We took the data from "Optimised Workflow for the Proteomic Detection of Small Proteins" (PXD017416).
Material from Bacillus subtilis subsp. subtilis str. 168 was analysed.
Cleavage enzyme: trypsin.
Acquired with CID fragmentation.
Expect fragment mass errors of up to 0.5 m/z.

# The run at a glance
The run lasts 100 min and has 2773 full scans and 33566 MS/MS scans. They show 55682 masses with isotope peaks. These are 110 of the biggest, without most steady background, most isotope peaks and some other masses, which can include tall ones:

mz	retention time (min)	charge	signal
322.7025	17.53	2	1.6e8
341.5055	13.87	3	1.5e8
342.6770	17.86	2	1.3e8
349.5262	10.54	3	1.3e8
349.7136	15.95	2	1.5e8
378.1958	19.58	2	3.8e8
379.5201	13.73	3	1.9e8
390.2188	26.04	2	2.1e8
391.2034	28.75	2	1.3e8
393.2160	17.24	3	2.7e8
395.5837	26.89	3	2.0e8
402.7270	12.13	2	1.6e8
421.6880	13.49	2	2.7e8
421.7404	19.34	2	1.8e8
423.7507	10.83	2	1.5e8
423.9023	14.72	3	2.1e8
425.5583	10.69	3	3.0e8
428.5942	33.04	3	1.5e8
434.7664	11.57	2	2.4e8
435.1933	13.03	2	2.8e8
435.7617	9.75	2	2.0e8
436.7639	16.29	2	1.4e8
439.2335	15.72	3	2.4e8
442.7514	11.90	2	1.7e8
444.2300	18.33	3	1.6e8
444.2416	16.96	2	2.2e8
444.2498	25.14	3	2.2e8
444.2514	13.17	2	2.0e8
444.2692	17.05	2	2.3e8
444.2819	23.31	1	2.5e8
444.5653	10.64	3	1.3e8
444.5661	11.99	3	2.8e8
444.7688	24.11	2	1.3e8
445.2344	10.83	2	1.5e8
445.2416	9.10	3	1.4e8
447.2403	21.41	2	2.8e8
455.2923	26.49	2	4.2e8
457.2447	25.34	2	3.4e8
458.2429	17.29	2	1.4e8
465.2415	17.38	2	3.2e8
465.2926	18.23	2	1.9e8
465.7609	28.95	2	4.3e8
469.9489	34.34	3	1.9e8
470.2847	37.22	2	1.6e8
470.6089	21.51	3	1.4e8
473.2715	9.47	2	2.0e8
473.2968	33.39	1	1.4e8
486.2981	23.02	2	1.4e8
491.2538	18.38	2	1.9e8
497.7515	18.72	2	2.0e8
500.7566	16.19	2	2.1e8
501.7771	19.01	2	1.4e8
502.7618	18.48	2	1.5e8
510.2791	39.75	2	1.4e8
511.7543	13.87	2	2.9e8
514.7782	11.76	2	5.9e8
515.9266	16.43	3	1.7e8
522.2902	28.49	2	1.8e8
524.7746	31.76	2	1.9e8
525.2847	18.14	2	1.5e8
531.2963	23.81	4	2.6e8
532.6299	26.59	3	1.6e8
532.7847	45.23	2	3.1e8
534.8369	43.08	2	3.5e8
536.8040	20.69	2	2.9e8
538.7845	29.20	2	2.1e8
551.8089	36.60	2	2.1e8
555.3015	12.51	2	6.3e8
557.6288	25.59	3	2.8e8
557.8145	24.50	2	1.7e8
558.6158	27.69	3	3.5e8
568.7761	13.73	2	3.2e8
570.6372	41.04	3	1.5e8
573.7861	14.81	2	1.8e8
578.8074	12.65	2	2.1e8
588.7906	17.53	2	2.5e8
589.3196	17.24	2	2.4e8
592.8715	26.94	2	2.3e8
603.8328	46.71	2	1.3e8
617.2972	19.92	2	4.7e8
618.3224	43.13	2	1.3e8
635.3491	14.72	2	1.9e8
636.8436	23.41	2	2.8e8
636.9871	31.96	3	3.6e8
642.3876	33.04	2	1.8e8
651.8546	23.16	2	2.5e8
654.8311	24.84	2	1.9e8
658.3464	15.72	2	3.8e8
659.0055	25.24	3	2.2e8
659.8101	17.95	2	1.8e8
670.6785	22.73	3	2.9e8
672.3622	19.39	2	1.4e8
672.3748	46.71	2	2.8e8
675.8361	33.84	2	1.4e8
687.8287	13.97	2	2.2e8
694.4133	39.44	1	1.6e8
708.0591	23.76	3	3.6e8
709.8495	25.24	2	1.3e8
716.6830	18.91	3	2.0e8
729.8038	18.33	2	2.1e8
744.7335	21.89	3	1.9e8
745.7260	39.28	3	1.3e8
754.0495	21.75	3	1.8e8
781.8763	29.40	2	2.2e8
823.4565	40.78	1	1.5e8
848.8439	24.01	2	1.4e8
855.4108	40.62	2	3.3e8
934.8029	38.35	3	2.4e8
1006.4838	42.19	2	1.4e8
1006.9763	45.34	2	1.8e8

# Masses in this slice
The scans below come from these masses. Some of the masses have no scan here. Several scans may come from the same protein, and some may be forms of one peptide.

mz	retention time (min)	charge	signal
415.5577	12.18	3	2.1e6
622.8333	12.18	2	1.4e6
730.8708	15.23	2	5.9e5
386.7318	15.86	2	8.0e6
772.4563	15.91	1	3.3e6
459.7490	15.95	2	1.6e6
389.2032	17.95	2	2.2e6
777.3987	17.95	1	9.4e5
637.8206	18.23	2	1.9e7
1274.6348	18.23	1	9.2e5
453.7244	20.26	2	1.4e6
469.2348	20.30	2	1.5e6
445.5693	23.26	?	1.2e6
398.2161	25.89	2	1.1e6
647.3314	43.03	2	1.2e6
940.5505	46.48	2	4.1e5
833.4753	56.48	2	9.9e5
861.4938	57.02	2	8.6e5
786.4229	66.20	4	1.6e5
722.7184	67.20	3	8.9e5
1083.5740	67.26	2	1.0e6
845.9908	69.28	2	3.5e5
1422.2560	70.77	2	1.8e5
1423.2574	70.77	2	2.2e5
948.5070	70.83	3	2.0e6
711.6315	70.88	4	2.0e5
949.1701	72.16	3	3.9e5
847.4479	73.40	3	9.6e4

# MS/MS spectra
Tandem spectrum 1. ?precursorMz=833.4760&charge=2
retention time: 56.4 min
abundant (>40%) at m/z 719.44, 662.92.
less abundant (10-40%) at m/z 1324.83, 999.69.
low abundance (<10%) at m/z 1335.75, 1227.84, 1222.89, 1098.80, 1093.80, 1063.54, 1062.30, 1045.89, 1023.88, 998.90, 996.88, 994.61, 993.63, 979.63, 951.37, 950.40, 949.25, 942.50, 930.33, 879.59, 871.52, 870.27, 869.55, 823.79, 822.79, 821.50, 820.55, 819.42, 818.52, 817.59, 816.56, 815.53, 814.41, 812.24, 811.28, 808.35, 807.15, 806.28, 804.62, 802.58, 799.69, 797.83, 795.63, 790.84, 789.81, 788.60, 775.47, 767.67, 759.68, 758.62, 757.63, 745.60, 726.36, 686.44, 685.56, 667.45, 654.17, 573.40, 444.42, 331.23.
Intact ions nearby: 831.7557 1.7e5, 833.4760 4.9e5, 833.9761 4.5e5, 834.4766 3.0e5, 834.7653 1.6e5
Fragment ions:
* 331.23 = y(3)
* 444.42 = y(4)
* 573.40 = y(5)
* 662.92 = y(12)^2
* 667.45 = b(6)
* 686.44 = y(6)
* 719.44 = y(13)^2
* 757.63 = y(7)
* 795.63 = b(7)
* 871.52 = y(8)
* 999.69 = y(9)
* 1093.80 = b(10)
* 1098.80 = y(10)
* 1324.83 = y(12)
* 1335.75 = b(12)
Suggested sequence: VELPEVQNAIQ[+0.9840]IALK (98%)
Source protein: Nucleotide-binding protein BSU11020 (yitK, O06746)

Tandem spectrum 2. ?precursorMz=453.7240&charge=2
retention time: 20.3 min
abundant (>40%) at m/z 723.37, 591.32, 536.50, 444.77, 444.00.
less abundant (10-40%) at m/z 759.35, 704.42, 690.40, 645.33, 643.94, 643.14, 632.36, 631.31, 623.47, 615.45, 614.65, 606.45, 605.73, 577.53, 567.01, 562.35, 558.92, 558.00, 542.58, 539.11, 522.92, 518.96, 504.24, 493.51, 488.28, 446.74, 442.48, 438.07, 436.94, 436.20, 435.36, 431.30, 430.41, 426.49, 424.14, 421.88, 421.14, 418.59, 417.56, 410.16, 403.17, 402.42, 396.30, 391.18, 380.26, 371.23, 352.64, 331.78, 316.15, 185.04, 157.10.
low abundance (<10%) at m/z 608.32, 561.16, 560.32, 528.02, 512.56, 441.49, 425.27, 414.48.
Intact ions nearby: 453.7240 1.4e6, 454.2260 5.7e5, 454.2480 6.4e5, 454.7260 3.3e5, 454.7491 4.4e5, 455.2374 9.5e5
Fragment ions:
* 185.04 = b(2)-H2O
* 316.15 = b(3)
* 352.64 = y(6)^2
* 391.18 = y(3)
* 410.16 = y(7)^2
* 504.24 = y(4)
* 591.32 = y(5)
* 631.31 = b(6)
* 704.42 = y(6)
* 759.35 = b(7)
Suggested sequence: SDISLDKE (99%)
Source protein: Nucleotide-binding protein BSU11020 (yitK, O06746)

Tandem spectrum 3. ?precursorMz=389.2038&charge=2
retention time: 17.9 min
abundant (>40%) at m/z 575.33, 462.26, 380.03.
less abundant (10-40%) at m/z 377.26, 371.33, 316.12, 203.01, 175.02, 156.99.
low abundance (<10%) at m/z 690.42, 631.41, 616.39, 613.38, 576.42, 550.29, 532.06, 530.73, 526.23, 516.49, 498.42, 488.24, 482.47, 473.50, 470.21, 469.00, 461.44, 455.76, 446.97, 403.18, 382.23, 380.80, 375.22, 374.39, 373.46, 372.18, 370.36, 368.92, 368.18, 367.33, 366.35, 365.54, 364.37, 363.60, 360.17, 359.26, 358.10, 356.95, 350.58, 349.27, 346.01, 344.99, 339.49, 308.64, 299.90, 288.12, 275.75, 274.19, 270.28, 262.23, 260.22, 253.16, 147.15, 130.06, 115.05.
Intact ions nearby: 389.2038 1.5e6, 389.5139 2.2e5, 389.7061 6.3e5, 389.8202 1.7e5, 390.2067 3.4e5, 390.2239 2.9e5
Relative to scan 2, this peptide measures about 129.04 Da lighter. The peaks in common include scan 2's b(3) and b(6). Moved by the same mass: scan 2's y(3) to 262.23 (y(2) here), y(4) to 375.22 (y(3) here), y(5) to 462.26 (y(4) here), y(6) to 575.33 (y(5) here).
Fragment ions:
* 130.06 = y(1)-NH3
* 147.15 = y(1)
* 175.02 = a(2)
* 203.01 = b(2)
* 262.23 = y(2)
* 288.12 = a(3)
* 316.12 = b(3)
* 375.22 = y(3)
* 380.03 = prec-H2O^2
* 403.18 = b(4)
* 462.26 = y(4)
* 575.33 = y(5)
* 576.42 = y(5) isotope
* 631.41 = b(6)
* 690.42 = y(6)
Suggested sequence: SDISLDK (99%)
Source protein: Nucleotide-binding protein BSU11020 (yitK, O06746)

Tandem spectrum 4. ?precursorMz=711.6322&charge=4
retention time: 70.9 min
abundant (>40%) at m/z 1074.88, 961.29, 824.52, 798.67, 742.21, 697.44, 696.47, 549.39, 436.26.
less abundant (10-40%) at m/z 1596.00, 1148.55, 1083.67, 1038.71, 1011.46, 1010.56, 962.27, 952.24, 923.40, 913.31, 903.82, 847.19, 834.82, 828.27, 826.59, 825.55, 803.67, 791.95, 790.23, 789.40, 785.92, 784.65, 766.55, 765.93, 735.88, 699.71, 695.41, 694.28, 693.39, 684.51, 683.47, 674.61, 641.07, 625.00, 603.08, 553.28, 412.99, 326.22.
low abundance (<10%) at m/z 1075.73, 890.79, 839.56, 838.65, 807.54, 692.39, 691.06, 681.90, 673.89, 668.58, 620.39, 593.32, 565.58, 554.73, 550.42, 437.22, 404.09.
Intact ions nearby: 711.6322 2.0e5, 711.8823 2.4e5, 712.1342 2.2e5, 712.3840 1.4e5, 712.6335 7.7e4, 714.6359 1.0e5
Fragment ions:
* 326.22 = b(3)-H2O
* 412.99 = y(6)^2
* 436.26 = y(3)
* 437.22 = y(3) isotope
* 549.39 = y(4)
* 550.42 = y(4) isotope
* 620.39 = b(11)^2
* 625.00 = y(10)^2
* 684.51 = b(13)^2
* 696.47 = y(5)
* 697.44 = y(5) isotope
* 742.21 = b(14)^2
* 798.67 = b(15)^2
* 807.54 = y(6)-NH3
* 824.52 = y(6)
* 825.55 = y(6) isotope
* 847.19 = b(16)^2
* 903.82 = b(17)^2
* 923.40 = y(7)
* 952.24 = b(18)-H2O^2
* 961.29 = b(18)^2
* 1010.56 = b(19)^2
* 1038.71 = y(8)
* 1074.88 = b(20)^2
* 1083.67 = b(10)
* 1148.55 = b(21)^2
* 1596.00 = b(15)
Suggested sequence: DDLQQIISAVRGADLPIDVQFINFR (99%)
Source protein: Nucleotide-binding protein BSU11020 (yitK, O06746)

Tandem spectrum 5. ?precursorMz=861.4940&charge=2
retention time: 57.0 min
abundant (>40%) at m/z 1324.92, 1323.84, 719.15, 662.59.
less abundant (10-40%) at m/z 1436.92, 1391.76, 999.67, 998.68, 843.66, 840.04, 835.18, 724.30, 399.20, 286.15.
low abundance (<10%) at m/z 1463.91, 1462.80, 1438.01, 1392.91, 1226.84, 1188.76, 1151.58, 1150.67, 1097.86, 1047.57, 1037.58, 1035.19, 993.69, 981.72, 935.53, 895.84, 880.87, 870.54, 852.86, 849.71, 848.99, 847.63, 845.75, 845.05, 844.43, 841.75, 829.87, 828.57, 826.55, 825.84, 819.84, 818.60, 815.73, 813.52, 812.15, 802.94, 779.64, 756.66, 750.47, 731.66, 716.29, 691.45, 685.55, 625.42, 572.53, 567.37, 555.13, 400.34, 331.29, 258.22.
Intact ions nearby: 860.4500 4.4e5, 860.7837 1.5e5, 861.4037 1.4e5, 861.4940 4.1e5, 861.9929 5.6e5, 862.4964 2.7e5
Fragment ions:
* 258.22 = a(2)
* 286.15 = b(2)
* 331.29 = y(3)
* 399.20 = b(3)
* 400.34 = b(3) isotope
* 572.53 = y(5)
* 625.42 = b(5)
* 662.59 = y(12)^2
* 685.55 = y(6)
* 719.15 = y(13)^2
* 724.30 = b(6)
* 756.66 = y(7)
* 870.54 = y(8)
* 981.72 = y(9)-NH3
* 998.68 = y(9)
* 999.67 = y(9) isotope
* 1037.58 = b(9)
* 1097.86 = y(10)
* 1150.67 = b(10)
* 1151.58 = b(10) isotope
* 1226.84 = y(11)
* 1323.84 = y(12)
* 1324.92 = y(12) isotope
* 1391.76 = b(12)
* 1392.91 = b(12) isotope
* 1436.92 = y(13)
* 1438.01 = y(13) isotope
* 1462.80 = b(13)
* 1463.91 = b(13) isotope
Suggested sequence: [+57.0215]-VELPEVQNAIQIALK (45%); or VE[+57.0215]LPEVQNAIQIALK (25%)
Source protein: Nucleotide-binding protein BSU11020 (yitK, O06746), if the peptide is right

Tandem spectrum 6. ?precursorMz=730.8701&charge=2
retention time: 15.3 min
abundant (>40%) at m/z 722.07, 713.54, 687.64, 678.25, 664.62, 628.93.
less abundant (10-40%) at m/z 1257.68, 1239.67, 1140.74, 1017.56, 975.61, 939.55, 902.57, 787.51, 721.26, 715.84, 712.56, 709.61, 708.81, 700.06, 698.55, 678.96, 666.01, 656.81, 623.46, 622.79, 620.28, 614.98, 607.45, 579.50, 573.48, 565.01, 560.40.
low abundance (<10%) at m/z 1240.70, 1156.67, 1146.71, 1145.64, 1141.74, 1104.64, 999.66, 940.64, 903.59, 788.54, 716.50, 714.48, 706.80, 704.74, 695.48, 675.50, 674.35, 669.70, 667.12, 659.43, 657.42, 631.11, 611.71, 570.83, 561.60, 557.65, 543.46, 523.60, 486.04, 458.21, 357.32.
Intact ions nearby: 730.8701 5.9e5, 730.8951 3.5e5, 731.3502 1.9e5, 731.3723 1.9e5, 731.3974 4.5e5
Fragment ions:
* 543.46 = y(5)-NH3
* 560.40 = y(5)
* 573.48 = y(10)^2
* 622.79 = y(11)^2
* 659.43 = y(6)
* 674.35 = b(6)
* 687.64 = y(12)^2
* 722.07 = prec-H2O^2
* 787.51 = y(7)
* 788.54 = y(7) isotope
* 902.57 = y(8)
* 903.59 = y(8) isotope
* 999.66 = y(9)-H2O
* 1017.56 = y(9)
* 1145.64 = y(10)
* 1156.67 = b(10)
* 1239.67 = b(11)-H2O
* 1257.68 = b(11)
Suggested sequence: SQ[+0.9840]VQDDQVRVTGK (95%); or SQVQ[+0.9840]DDQVRVTGK (5%)
Source protein: Nucleotide-binding protein BSU11020 (yitK, O06746)

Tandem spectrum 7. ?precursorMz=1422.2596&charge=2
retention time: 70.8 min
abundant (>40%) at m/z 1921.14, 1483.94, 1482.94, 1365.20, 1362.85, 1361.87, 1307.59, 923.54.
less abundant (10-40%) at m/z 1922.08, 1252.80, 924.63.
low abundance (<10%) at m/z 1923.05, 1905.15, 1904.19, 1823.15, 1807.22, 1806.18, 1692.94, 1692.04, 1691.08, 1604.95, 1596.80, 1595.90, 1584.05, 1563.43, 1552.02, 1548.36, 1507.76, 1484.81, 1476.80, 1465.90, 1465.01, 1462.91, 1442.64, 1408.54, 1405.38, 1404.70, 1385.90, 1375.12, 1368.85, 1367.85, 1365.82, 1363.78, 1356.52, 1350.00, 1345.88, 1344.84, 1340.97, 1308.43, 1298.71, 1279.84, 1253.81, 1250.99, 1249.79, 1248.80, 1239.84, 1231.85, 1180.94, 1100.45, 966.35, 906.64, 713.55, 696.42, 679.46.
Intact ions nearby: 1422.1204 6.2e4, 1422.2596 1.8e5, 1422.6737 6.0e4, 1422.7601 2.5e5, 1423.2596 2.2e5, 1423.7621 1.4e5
Fragment ions:
* 679.46 = y(5)-NH3
* 713.55 = b(6)
* 906.64 = y(7)-NH3
* 923.54 = y(7)
* 924.63 = y(7) isotope
* 1231.85 = y(10)-NH3
* 1239.84 = b(11)
* 1248.80 = y(10)
* 1249.79 = y(10) isotope
* 1252.80 = b(23)-H2O^2
* 1279.84 = b(12)-NH3
* 1307.59 = y(23)^2
* 1344.84 = y(11)-NH3
* 1345.88 = y(11)-NH3 isotope
* 1361.87 = y(11)
* 1362.85 = y(11) isotope
* 1365.20 = y(24)^2
* 1367.85 = b(13)
* 1368.85 = b(13) isotope
* 1465.90 = b(14)-NH3
* 1482.94 = b(14)
* 1483.94 = b(14) isotope
* 1595.90 = b(15)
* 1596.80 = b(15) isotope
* 1604.95 = y(14)
* 1806.18 = b(17)
* 1807.22 = b(17) isotope
* 1904.19 = b(18)-NH3
* 1905.15 = b(18)-NH3 isotope
* 1921.14 = b(18)
* 1922.08 = b(18) isotope
Suggested sequence: DDLQQIISAVRGADLPIDVQFINFR (99%)
Source protein: Nucleotide-binding protein BSU11020 (yitK, O06746)

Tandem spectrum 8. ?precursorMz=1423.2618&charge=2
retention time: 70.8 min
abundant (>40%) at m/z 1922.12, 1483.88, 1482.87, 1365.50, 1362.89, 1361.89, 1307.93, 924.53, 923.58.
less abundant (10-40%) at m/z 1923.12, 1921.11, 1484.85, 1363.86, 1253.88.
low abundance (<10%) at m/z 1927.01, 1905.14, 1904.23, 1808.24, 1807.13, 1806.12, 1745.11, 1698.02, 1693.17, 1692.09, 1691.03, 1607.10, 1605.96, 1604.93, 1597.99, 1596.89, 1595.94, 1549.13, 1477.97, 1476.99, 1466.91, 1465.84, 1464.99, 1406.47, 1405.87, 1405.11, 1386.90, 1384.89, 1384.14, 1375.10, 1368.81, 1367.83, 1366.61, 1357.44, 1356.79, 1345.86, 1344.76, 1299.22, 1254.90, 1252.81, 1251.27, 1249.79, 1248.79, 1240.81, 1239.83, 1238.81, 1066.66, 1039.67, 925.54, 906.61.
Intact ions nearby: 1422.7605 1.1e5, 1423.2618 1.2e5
Fragment ions:
* 906.61 = y(7)-H2O
* 1039.67 = y(8)
* 1239.83 = b(11)
* 1249.79 = y(10)
* 1251.27 = y(22)^2
* 1307.93 = y(23)^2
* 1344.76 = y(11)-H2O
* 1365.50 = y(24)^2
* 1367.83 = b(13)
* 1368.81 = b(13) isotope
* 1464.99 = b(14)-H2O
* 1465.84 = b(14)-NH3
* 1466.91 = b(14)-NH3 isotope
* 1477.97 = y(12)
* 1482.87 = b(14)
* 1483.88 = b(14) isotope
* 1595.94 = b(15)
* 1806.12 = b(17)
* 1921.11 = b(18)
Suggested sequence: DDLQQIISAVRGADLPIDVQFIN[+0.9840]FR picked at isotope +1 (45%); or DDLQQIISAVRGADLPIDVQ[+0.9840]FINFR picked at isotope +1 (30%); or DDLQQIISAVRGADLPIDVQFINFR picked at isotope +2 (10%)
Source protein: Nucleotide-binding protein BSU11020 (yitK, O06746)

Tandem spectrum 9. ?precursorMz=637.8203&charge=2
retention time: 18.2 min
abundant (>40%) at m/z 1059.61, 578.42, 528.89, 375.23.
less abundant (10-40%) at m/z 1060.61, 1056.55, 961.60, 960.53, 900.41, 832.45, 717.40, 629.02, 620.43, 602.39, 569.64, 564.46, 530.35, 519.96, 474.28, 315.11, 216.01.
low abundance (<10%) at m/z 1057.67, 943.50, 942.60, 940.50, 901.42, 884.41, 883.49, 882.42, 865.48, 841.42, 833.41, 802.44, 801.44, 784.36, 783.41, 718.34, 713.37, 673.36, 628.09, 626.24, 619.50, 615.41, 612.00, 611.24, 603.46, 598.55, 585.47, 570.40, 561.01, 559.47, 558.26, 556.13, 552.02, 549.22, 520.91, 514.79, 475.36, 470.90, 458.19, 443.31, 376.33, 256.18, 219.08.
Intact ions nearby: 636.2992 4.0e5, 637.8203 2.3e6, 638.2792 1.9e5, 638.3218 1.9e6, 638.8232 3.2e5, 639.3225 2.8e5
Fragment ions:
* 216.01 = b(2)
* 219.08 = y(2)
* 315.11 = b(3)
* 375.23 = y(3)
* 376.33 = y(3) isotope
* 443.31 = b(4)
* 474.28 = y(4)
* 475.36 = y(4) isotope
* 528.89 = b(9)^2
* 530.35 = y(9)^2 or a(5)
* 558.26 = b(5)
* 578.42 = b(10)^2
* 602.39 = y(5)
* 603.46 = y(5) isotope
* 629.02 = prec-H2O^2
* 673.36 = b(6)
* 717.40 = y(6)
* 718.34 = y(6) isotope
* 783.41 = b(7)-H2O
* 784.36 = b(7)-NH3
* 801.44 = b(7)
* 802.44 = b(7) isotope
* 832.45 = y(7)
* 833.41 = y(7) isotope
* 882.42 = b(8)-H2O
* 900.41 = b(8)
* 901.42 = b(8) isotope
* 943.50 = y(8)-NH3
* 960.53 = y(8)
* 961.60 = y(8) isotope
* 1056.55 = b(9)
* 1057.67 = b(9) isotope
* 1059.61 = y(9)
* 1060.61 = y(9) isotope
Suggested sequence: SQVQDDQVRVT (99%)
Source protein: Nucleotide-binding protein BSU11020 (yitK, O06746)

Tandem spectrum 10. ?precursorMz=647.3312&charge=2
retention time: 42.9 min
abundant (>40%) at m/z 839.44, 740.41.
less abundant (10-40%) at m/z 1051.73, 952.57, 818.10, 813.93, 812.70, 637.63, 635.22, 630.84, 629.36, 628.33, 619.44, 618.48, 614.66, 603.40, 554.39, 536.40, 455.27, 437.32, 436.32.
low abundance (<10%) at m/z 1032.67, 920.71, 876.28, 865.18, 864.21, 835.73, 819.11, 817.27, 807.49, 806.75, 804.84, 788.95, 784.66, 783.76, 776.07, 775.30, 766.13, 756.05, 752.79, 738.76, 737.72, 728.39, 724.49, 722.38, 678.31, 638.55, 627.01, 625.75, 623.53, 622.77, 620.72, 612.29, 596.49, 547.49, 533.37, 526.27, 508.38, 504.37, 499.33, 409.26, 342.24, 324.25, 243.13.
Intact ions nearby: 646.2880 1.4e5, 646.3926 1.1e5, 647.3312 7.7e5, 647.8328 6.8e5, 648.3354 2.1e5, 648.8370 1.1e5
Fragment ions:
* 243.13 = b(2)
* 324.25 = b(3)-H2O
* 342.24 = b(3)
* 437.32 = b(4)-H2O
* 455.27 = b(4)
* 536.40 = b(5)-H2O
* 554.39 = b(5)
* 623.53 = b(6)-H2O
* 722.38 = y(6)-H2O
* 740.41 = y(6)
* 839.44 = y(7)
* 952.57 = y(8)
* 1051.73 = y(9)
Suggested sequence: ELVLVSDDEFK (99%)
Source protein: Nucleotide-binding protein BSU11020 (yitK, O06746)

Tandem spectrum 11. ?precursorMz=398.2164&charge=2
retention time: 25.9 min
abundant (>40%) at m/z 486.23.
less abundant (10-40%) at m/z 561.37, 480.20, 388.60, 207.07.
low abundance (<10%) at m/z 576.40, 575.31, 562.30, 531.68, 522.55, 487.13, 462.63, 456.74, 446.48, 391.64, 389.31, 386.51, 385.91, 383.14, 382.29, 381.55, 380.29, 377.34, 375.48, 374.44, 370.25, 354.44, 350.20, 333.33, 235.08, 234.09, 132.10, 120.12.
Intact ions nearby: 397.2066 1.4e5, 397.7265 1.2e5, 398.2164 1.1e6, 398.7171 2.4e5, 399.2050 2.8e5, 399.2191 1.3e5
Fragment ions:
* 207.07 = a(2)
* 235.08 = b(2)
* 350.20 = b(3)
* 389.31 = prec-H2O^2
* 446.48 = y(4)
* 561.37 = y(5)
Suggested sequence: SFDIVSK (99%)
Source protein: Nucleotide-binding protein BSU11020 (yitK, O06746)

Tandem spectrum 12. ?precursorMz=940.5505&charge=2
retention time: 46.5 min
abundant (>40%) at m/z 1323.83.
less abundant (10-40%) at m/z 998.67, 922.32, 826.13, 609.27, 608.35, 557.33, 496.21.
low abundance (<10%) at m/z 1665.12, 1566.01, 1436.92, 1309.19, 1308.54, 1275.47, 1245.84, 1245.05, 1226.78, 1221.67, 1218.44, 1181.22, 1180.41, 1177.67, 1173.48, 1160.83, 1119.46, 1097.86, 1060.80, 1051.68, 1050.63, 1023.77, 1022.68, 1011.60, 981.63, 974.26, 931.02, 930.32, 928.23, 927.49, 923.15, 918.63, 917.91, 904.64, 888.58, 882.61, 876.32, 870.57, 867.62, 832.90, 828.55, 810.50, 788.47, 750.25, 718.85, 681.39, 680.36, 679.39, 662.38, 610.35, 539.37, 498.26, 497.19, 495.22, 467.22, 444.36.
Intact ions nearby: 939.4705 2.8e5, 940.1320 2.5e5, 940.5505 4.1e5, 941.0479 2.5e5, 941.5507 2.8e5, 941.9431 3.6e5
Fragment ions:
* 539.37 = b(5)-H2O
* 557.33 = b(5)
* 662.38 = y(12)^2
* 870.57 = y(8)
* 882.61 = b(8)
* 981.63 = y(9)-NH3
* 998.67 = y(9)
* 1097.86 = y(10)
* 1177.67 = b(11)-H2O
* 1226.78 = y(11)
* 1323.83 = y(12)
* 1436.92 = y(13) or b(13)
* 1566.01 = y(14)
* 1665.12 = y(15)
Suggested sequence: SKVELPEVQNAIQIALK (99%)
Source protein: Nucleotide-binding protein BSU11020 (yitK, O06746)

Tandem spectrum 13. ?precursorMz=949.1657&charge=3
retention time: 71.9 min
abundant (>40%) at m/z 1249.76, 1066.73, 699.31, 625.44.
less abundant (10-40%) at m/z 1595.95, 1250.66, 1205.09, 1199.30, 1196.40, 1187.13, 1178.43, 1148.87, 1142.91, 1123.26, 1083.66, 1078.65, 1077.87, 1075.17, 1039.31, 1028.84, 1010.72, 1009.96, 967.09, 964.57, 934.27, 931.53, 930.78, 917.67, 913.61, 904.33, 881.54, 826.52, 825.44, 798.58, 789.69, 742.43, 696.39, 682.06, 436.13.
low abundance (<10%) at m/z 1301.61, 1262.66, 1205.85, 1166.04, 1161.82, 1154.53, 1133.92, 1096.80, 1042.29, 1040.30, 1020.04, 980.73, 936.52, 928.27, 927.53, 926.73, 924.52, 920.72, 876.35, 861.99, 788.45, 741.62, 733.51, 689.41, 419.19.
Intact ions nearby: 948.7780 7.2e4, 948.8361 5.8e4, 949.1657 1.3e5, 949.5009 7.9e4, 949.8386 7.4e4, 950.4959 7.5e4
Fragment ions:
* 625.44 = y(10)^2
* 682.06 = y(11)^2
* 696.39 = y(5) or b(6)-NH3
* 789.69 = b(15)-H2O^2
* 798.58 = b(15)^2
* 825.44 = y(6)
* 826.52 = b(7)
* 881.54 = y(15)^2
* 913.61 = b(8)
* 924.52 = y(7)
* 930.78 = y(16)^2
* 1066.73 = y(19)^2
* 1075.17 = b(20)^2
* 1083.66 = b(10)
* 1123.26 = y(20)^2
* 1148.87 = b(21)^2
* 1187.13 = y(21)^2
* 1196.40 = b(22)-H2O^2
* 1205.09 = b(22)^2
* 1249.76 = y(10)
* 1250.66 = y(10) isotope
* 1595.95 = b(15)
Suggested sequence: DDLQQIISAVRGADLPIDVQ[+0.9840]FINFR picked at isotope +1 (90%)
Source protein: Nucleotide-binding protein BSU11020 (yitK, O06746)

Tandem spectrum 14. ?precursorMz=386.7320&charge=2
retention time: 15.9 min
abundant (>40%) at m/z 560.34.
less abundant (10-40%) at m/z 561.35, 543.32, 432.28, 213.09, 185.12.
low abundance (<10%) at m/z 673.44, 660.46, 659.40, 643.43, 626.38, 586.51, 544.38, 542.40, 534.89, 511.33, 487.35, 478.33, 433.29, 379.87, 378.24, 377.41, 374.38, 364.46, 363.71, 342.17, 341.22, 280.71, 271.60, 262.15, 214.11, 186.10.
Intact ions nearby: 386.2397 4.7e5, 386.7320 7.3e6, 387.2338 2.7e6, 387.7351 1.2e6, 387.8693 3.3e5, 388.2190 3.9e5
Fragment ions:
* 185.12 = a(2)
* 213.09 = b(2)
* 262.15 = y(2)
* 280.71 = y(5)^2
* 341.22 = b(3)
* 432.28 = y(4)
* 433.29 = y(4) isotope
* 511.33 = b(5)
* 542.40 = y(5)-H2O
* 543.32 = y(5)-NH3
* 544.38 = y(5)-NH3 isotope
* 560.34 = y(5)
* 561.35 = y(5) isotope
* 626.38 = b(6)
* 659.40 = y(6)
* 660.46 = y(6) isotope
Suggested sequence: LVQGIDK (98%)
Source protein: Nucleotide-binding protein BSU11020 (yitK, O06746)

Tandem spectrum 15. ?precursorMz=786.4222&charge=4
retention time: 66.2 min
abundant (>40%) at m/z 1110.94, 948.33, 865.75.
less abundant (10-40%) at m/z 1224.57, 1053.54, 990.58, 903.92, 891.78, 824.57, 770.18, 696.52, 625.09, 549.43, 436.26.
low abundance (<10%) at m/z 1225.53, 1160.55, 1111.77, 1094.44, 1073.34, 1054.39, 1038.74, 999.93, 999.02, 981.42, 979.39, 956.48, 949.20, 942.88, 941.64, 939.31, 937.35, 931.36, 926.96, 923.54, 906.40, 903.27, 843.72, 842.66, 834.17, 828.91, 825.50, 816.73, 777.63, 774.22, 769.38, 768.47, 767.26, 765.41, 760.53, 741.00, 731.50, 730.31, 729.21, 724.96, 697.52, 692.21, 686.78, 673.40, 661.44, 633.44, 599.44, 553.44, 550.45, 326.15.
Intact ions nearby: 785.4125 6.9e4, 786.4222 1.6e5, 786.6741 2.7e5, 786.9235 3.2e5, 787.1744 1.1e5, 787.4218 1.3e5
Fragment ions: no assignments
Suggested sequence: no reliable match

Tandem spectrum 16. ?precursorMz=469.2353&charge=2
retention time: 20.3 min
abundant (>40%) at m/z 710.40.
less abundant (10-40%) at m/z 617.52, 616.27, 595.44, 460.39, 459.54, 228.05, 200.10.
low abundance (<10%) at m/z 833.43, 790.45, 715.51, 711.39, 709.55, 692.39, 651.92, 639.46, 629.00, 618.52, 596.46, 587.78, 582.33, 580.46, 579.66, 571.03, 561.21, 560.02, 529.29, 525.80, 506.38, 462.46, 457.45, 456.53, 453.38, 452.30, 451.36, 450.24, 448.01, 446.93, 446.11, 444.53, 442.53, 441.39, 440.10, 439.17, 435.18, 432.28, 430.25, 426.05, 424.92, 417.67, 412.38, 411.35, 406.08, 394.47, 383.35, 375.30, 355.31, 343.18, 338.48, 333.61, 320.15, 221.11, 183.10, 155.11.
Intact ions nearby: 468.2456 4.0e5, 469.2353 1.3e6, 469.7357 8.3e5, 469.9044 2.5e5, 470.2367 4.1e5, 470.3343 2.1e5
Fragment ions:
* 200.10 = a(2)
* 228.05 = b(2)
* 343.18 = b(3)
* 375.30 = y(3)
* 432.28 = y(4)
* 460.39 = prec-H2O^2
* 506.38 = b(4)
* 595.44 = y(5)
* 596.46 = y(5) isotope
* 692.39 = y(6)-H2O
* 710.40 = y(6)
* 711.39 = y(6) isotope
* 790.45 = b(7)
Suggested sequence: NIDYGKVE (99%)
Source protein: Nucleotide-binding protein BSU11020 (yitK, O06746)

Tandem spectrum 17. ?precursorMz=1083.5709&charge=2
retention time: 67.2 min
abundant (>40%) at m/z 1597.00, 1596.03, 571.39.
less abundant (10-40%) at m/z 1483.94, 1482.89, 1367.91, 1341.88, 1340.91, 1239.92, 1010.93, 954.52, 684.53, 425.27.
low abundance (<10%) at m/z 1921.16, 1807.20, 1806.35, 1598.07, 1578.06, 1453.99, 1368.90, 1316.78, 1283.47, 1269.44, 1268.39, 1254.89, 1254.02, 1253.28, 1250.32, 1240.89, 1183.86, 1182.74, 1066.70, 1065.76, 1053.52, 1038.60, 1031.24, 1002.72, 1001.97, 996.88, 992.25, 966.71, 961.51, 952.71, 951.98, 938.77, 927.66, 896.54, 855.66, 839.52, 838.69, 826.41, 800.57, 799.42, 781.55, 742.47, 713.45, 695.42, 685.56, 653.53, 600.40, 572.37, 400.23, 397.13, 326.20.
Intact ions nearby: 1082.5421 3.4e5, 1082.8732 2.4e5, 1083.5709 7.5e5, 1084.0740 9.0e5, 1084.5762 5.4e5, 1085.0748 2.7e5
Against scan 7, the neutral mass is about 677.38 Da lighter. Recurring here: that scan's b(6), b(11), b(13), b(14), b(15) and b(18). Shifted by that mass: scan 7's y(10) to 571.39 (y(5) here), y(11) to 684.53 (y(6) here), y(14) to 927.66 (y(9) here).
Fragment ions:
* 326.20 = b(3)-H2O
* 571.39 = y(5)
* 600.40 = b(5)
* 684.53 = y(6)
* 695.42 = b(6)-H2O
* 713.45 = b(6)
* 781.55 = y(7)-H2O
* 799.42 = y(7)
* 800.57 = y(7) isotope
* 896.54 = b(8)-NH3
* 927.66 = y(9)
* 966.71 = b(9)-H2O
* 1010.93 = b(19)^2
* 1065.76 = y(10)-H2O or b(10)-H2O
* 1182.74 = y(11)
* 1183.86 = y(11) isotope
* 1239.92 = b(11)
* 1240.89 = b(11) isotope
* 1340.91 = y(13)
* 1341.88 = y(13) isotope
* 1367.91 = b(13)
* 1368.90 = b(13) isotope
* 1453.99 = y(14)
* 1482.89 = b(14)
* 1483.94 = b(14) isotope
* 1578.06 = b(15)-H2O
* 1596.03 = b(15)
* 1597.00 = b(15) isotope
* 1921.16 = b(18)
Suggested sequence: DDLQQIISAVRGADLPIDVQ (99%)
Source protein: Nucleotide-binding protein BSU11020 (yitK, O06746)

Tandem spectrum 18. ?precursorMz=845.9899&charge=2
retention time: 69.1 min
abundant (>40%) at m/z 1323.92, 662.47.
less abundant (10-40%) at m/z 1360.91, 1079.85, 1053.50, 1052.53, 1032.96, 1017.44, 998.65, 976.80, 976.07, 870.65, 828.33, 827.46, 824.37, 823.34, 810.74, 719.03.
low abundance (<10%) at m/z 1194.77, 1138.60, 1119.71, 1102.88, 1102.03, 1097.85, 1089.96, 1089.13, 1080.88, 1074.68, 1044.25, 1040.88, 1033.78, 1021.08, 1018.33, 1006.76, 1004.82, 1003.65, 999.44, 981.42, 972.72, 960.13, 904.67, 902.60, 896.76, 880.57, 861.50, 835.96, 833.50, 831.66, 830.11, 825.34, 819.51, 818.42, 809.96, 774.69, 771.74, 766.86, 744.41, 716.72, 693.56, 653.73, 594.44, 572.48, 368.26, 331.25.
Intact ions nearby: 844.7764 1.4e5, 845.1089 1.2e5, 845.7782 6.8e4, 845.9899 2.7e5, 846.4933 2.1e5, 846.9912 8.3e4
Against scan 1, the neutral mass is about 25.03 Da heavier. Recurring here: that scan's y(3), y(12)^2 and y(13)^2. Shifted by that mass: that scan's b(12) to 1360.91.
Fragment ions:
* 331.25 = y(3)
* 368.26 = b(3)
* 572.48 = y(5)
* 594.44 = b(5)
* 662.47 = y(12)^2
* 693.56 = b(6)
* 719.03 = y(13)^2
* 870.65 = y(8)
* 998.65 = y(9)
* 1006.76 = b(9)
* 1097.85 = y(10)
* 1119.71 = b(10)
* 1323.92 = y(12)
* 1360.91 = b(12)
Suggested sequence: [+26.0157]-VELPEVQNAIQIALK (85%)
Source protein: Nucleotide-binding protein BSU11020 (yitK, O06746)

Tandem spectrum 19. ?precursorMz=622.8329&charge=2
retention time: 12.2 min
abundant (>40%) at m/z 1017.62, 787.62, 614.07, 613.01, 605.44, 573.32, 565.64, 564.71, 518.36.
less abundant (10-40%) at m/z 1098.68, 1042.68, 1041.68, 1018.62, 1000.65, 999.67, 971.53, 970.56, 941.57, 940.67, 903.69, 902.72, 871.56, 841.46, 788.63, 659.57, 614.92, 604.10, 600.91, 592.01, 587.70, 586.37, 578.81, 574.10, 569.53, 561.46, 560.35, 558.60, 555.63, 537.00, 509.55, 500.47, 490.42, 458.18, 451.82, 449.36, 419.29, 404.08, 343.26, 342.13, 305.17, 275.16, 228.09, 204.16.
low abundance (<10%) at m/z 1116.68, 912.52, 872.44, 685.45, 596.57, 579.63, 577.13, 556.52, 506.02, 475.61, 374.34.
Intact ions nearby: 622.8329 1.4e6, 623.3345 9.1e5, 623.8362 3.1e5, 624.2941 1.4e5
Compared with scan 6, this peptide measures about 216.07 Da lighter. The peaks in common include scan 6's y(5), y(6), y(7), y(8), y(9) and y(10)^2. Shifted by that mass: scan 6's b(6) to 458.18 (b(4) here), b(10) to 940.67 (b(8) here), b(11) to 1041.68 (b(9) here).
Fragment ions:
* 204.16 = y(2)
* 305.17 = y(3)
* 343.26 = b(3)
* 458.18 = b(4)
* 509.55 = y(9)^2
* 560.35 = y(5)
* 561.46 = y(5) isotope
* 573.32 = y(10)^2
* 586.37 = b(5)
* 614.07 = prec-H2O^2
* 659.57 = y(6)
* 685.45 = b(6)
* 787.62 = y(7)
* 788.63 = y(7) isotope
* 841.46 = b(7)
* 902.72 = y(8)
* 903.69 = y(8) isotope
* 940.67 = b(8)
* 941.57 = b(8) isotope
* 999.67 = y(9)-H2O
* 1000.65 = y(9)-NH3
* 1017.62 = y(9)
* 1018.62 = y(9) isotope
* 1041.68 = b(9)
* 1042.68 = b(9) isotope
* 1098.68 = b(10)
Suggested sequence: VQDDQVRVTGK (99%)
Source protein: Nucleotide-binding protein BSU11020 (yitK, O06746)

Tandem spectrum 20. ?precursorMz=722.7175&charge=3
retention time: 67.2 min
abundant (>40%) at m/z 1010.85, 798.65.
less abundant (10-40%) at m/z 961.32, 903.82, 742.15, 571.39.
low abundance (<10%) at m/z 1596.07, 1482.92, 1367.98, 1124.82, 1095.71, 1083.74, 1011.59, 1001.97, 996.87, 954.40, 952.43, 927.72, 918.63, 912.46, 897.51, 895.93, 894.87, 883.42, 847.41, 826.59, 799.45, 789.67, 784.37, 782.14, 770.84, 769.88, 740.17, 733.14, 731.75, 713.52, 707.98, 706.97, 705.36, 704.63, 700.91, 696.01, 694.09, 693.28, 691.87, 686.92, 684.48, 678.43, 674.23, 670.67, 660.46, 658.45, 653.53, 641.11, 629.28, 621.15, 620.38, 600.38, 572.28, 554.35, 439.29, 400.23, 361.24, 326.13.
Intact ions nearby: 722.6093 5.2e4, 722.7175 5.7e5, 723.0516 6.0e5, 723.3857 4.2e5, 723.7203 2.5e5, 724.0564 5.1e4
The same neutral mass as scan 17, in a different charge state and at about the same time. The peaks in common include scan 17's b(5), b(6), b(14), b(15), b(19)^2 and y(5).
Fragment ions:
* 361.24 = y(3)
* 571.39 = y(5)
* 572.28 = y(5) isotope
* 600.38 = b(5)
* 620.38 = b(11)^2
* 713.52 = b(6)
* 733.14 = b(14)-H2O^2
* 742.15 = b(14)^2
* 784.37 = y(15)^2
* 789.67 = b(15)-H2O^2
* 798.65 = b(15)^2
* 826.59 = b(7)
* 903.82 = b(17)^2
* 961.32 = b(18)^2
* 1001.97 = b(19)-H2O^2 or b(19)-NH3^2
* 1010.85 = b(19)^2
* 1482.92 = b(14)
* 1596.07 = b(15)
Suggested sequence: DDLQQIISAVRGADLPIDVQ (99%)
Source protein: Nucleotide-binding protein BSU11020 (yitK, O06746)

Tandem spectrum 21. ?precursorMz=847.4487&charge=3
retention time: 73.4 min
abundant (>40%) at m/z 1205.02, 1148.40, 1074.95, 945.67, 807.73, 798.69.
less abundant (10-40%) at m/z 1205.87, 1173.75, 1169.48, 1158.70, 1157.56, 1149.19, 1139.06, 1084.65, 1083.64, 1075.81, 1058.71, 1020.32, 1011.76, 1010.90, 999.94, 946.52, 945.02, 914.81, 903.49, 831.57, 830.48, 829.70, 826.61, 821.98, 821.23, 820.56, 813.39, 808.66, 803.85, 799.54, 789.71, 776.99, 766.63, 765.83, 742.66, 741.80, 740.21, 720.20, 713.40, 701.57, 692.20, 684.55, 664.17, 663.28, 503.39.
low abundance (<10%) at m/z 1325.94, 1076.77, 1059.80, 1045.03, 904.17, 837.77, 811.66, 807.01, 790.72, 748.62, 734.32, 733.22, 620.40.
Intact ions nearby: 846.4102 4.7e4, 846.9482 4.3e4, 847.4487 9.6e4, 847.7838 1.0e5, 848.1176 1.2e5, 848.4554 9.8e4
Compared with scan 4, this peptide measures about 303.18 Da lighter. Recurring here: scan 4's b(10), b(13)^2, b(14)^2, b(15)^2, b(19)^2, b(20)^2 and b(21)^2. Moved by the same mass: that scan's y(7) to 620.40 (y(5) here).
Fragment ions:
* 503.39 = y(4)-H2O
* 620.40 = y(5)
* 684.55 = b(13)^2
* 713.40 = b(6)
* 741.80 = b(14)^2
* 789.71 = b(15)-H2O^2
* 798.69 = b(15)^2
* 826.61 = b(7)
* 914.81 = y(17)^2
* 945.67 = y(8)
* 946.52 = y(8) isotope
* 1010.90 = b(19)^2
* 1058.71 = y(9)
* 1059.80 = y(9) isotope
* 1074.95 = b(20)^2
* 1083.64 = b(10)
* 1084.65 = b(10) isotope
* 1148.40 = b(21)^2
* 1173.75 = y(10)
* 1205.02 = b(22)^2
Suggested sequence: DDLQQIISAVRGADLPIDVQFIN (99%)
Source protein: Nucleotide-binding protein BSU11020 (yitK, O06746)

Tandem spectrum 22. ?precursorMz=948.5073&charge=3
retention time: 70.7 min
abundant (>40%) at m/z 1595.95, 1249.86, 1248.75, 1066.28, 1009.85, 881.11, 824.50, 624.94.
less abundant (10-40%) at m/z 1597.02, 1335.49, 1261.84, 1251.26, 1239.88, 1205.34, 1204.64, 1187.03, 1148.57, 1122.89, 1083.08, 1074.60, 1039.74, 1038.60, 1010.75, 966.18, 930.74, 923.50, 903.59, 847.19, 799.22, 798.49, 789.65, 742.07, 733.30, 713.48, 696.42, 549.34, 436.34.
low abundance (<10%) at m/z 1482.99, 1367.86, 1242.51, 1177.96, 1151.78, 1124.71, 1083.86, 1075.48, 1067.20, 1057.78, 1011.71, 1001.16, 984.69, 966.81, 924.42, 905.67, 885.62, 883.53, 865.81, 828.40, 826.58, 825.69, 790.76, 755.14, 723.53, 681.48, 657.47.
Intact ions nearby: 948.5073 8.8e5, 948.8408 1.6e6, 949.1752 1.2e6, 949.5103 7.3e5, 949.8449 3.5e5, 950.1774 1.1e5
The same neutral mass as scan 4, in a different charge state and at about the same time. Shared peaks include that scan's b(21)^2, y(3), y(4), y(5), y(6), y(7), y(8) and y(10)^2.
Fragment ions:
* 436.34 = y(3)
* 549.34 = y(4)
* 624.94 = y(10)^2
* 681.48 = y(11)^2
* 696.42 = y(5)
* 713.48 = b(6)
* 742.07 = b(14)^2
* 789.65 = b(15)-H2O^2
* 798.49 = b(15)^2 or a(7)
* 824.50 = y(6)
* 825.69 = y(6) isotope
* 826.58 = b(7)
* 847.19 = b(16)^2
* 881.11 = y(15)^2
* 885.62 = a(8)
* 903.59 = b(17)^2
* 923.50 = y(7)
* 924.42 = y(7) isotope
* 930.74 = y(16)^2
* 966.18 = y(17)^2
* 984.69 = b(9)
* 1009.85 = y(18)^2
* 1038.60 = y(8)
* 1039.74 = y(8) isotope
* 1066.28 = y(19)^2
* 1074.60 = b(20)^2
* 1122.89 = y(20)^2
* 1148.57 = b(21)^2
* 1151.78 = y(9)
* 1187.03 = y(21)^2
* 1204.64 = b(22)^2
* 1248.75 = y(10)
* 1249.86 = y(10) isotope
* 1261.84 = b(23)^2
* 1335.49 = b(24)^2
* 1367.86 = b(13)
* 1482.99 = b(14)
* 1595.95 = b(15)
* 1597.02 = b(15) isotope
Suggested sequence: DDLQQIISAVRGADLPIDVQFINFR (99%)
Source protein: Nucleotide-binding protein BSU11020 (yitK, O06746)

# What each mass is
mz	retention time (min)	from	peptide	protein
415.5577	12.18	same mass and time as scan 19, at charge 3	VQDDQVRVTGK	yitK
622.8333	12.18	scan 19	VQDDQVRVTGK	yitK
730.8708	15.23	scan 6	SQ[+0.9840]VQDDQVRVTGK (site uncertain)	yitK
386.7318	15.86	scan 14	LVQGIDK	yitK
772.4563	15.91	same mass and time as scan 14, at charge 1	LVQGIDK	yitK
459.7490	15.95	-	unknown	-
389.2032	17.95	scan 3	SDISLDK	yitK
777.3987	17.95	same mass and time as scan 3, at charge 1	SDISLDK	yitK
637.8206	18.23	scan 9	SQVQDDQVRVT	yitK
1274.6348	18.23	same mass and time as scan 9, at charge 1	SQVQDDQVRVT	yitK
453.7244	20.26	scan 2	SDISLDKE	yitK
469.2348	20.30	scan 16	NIDYGKVE	yitK
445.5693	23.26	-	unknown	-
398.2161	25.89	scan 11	SFDIVSK	yitK
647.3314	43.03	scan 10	ELVLVSDDEFK	yitK
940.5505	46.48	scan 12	SKVELPEVQNAIQIALK	yitK
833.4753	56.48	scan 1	VELPEVQNAIQ[+0.9840]IALK	yitK
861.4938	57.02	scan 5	[+57.0215]-VELPEVQNAIQIALK (only a guess)	yitK, if the peptide is right
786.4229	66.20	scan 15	unknown	-
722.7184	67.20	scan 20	DDLQQIISAVRGADLPIDVQ	yitK
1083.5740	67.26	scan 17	DDLQQIISAVRGADLPIDVQ	yitK
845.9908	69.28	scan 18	[+26.0157]-VELPEVQNAIQIALK	yitK
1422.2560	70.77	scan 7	DDLQQIISAVRGADLPIDVQFINFR	yitK
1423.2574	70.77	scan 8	DDLQQIISAVRGADLPIDVQFIN[+0.9840]FR picked at isotope +1 (uncertain)	yitK
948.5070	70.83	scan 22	DDLQQIISAVRGADLPIDVQFINFR	yitK
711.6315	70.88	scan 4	DDLQQIISAVRGADLPIDVQFINFR	yitK
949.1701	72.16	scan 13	DDLQQIISAVRGADLPIDVQ[+0.9840]FINFR picked at isotope +1	yitK
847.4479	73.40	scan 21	DDLQQIISAVRGADLPIDVQFIN	yitK

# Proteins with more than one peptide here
- Scans 1, 2, 3, 4, 6, 7, 8, 9, 10, 11, 12, 13, 14, 16, 17, 18, 19, 20, 21 and 22: 14 peptides of Nucleotide-binding protein BSU11020 (yitK, O06746). These scans cover residues 6-27, 40-58, 79-86, 99-105, 124-136 and 139-163 of its 163 residues. Scan 5 may belong here too.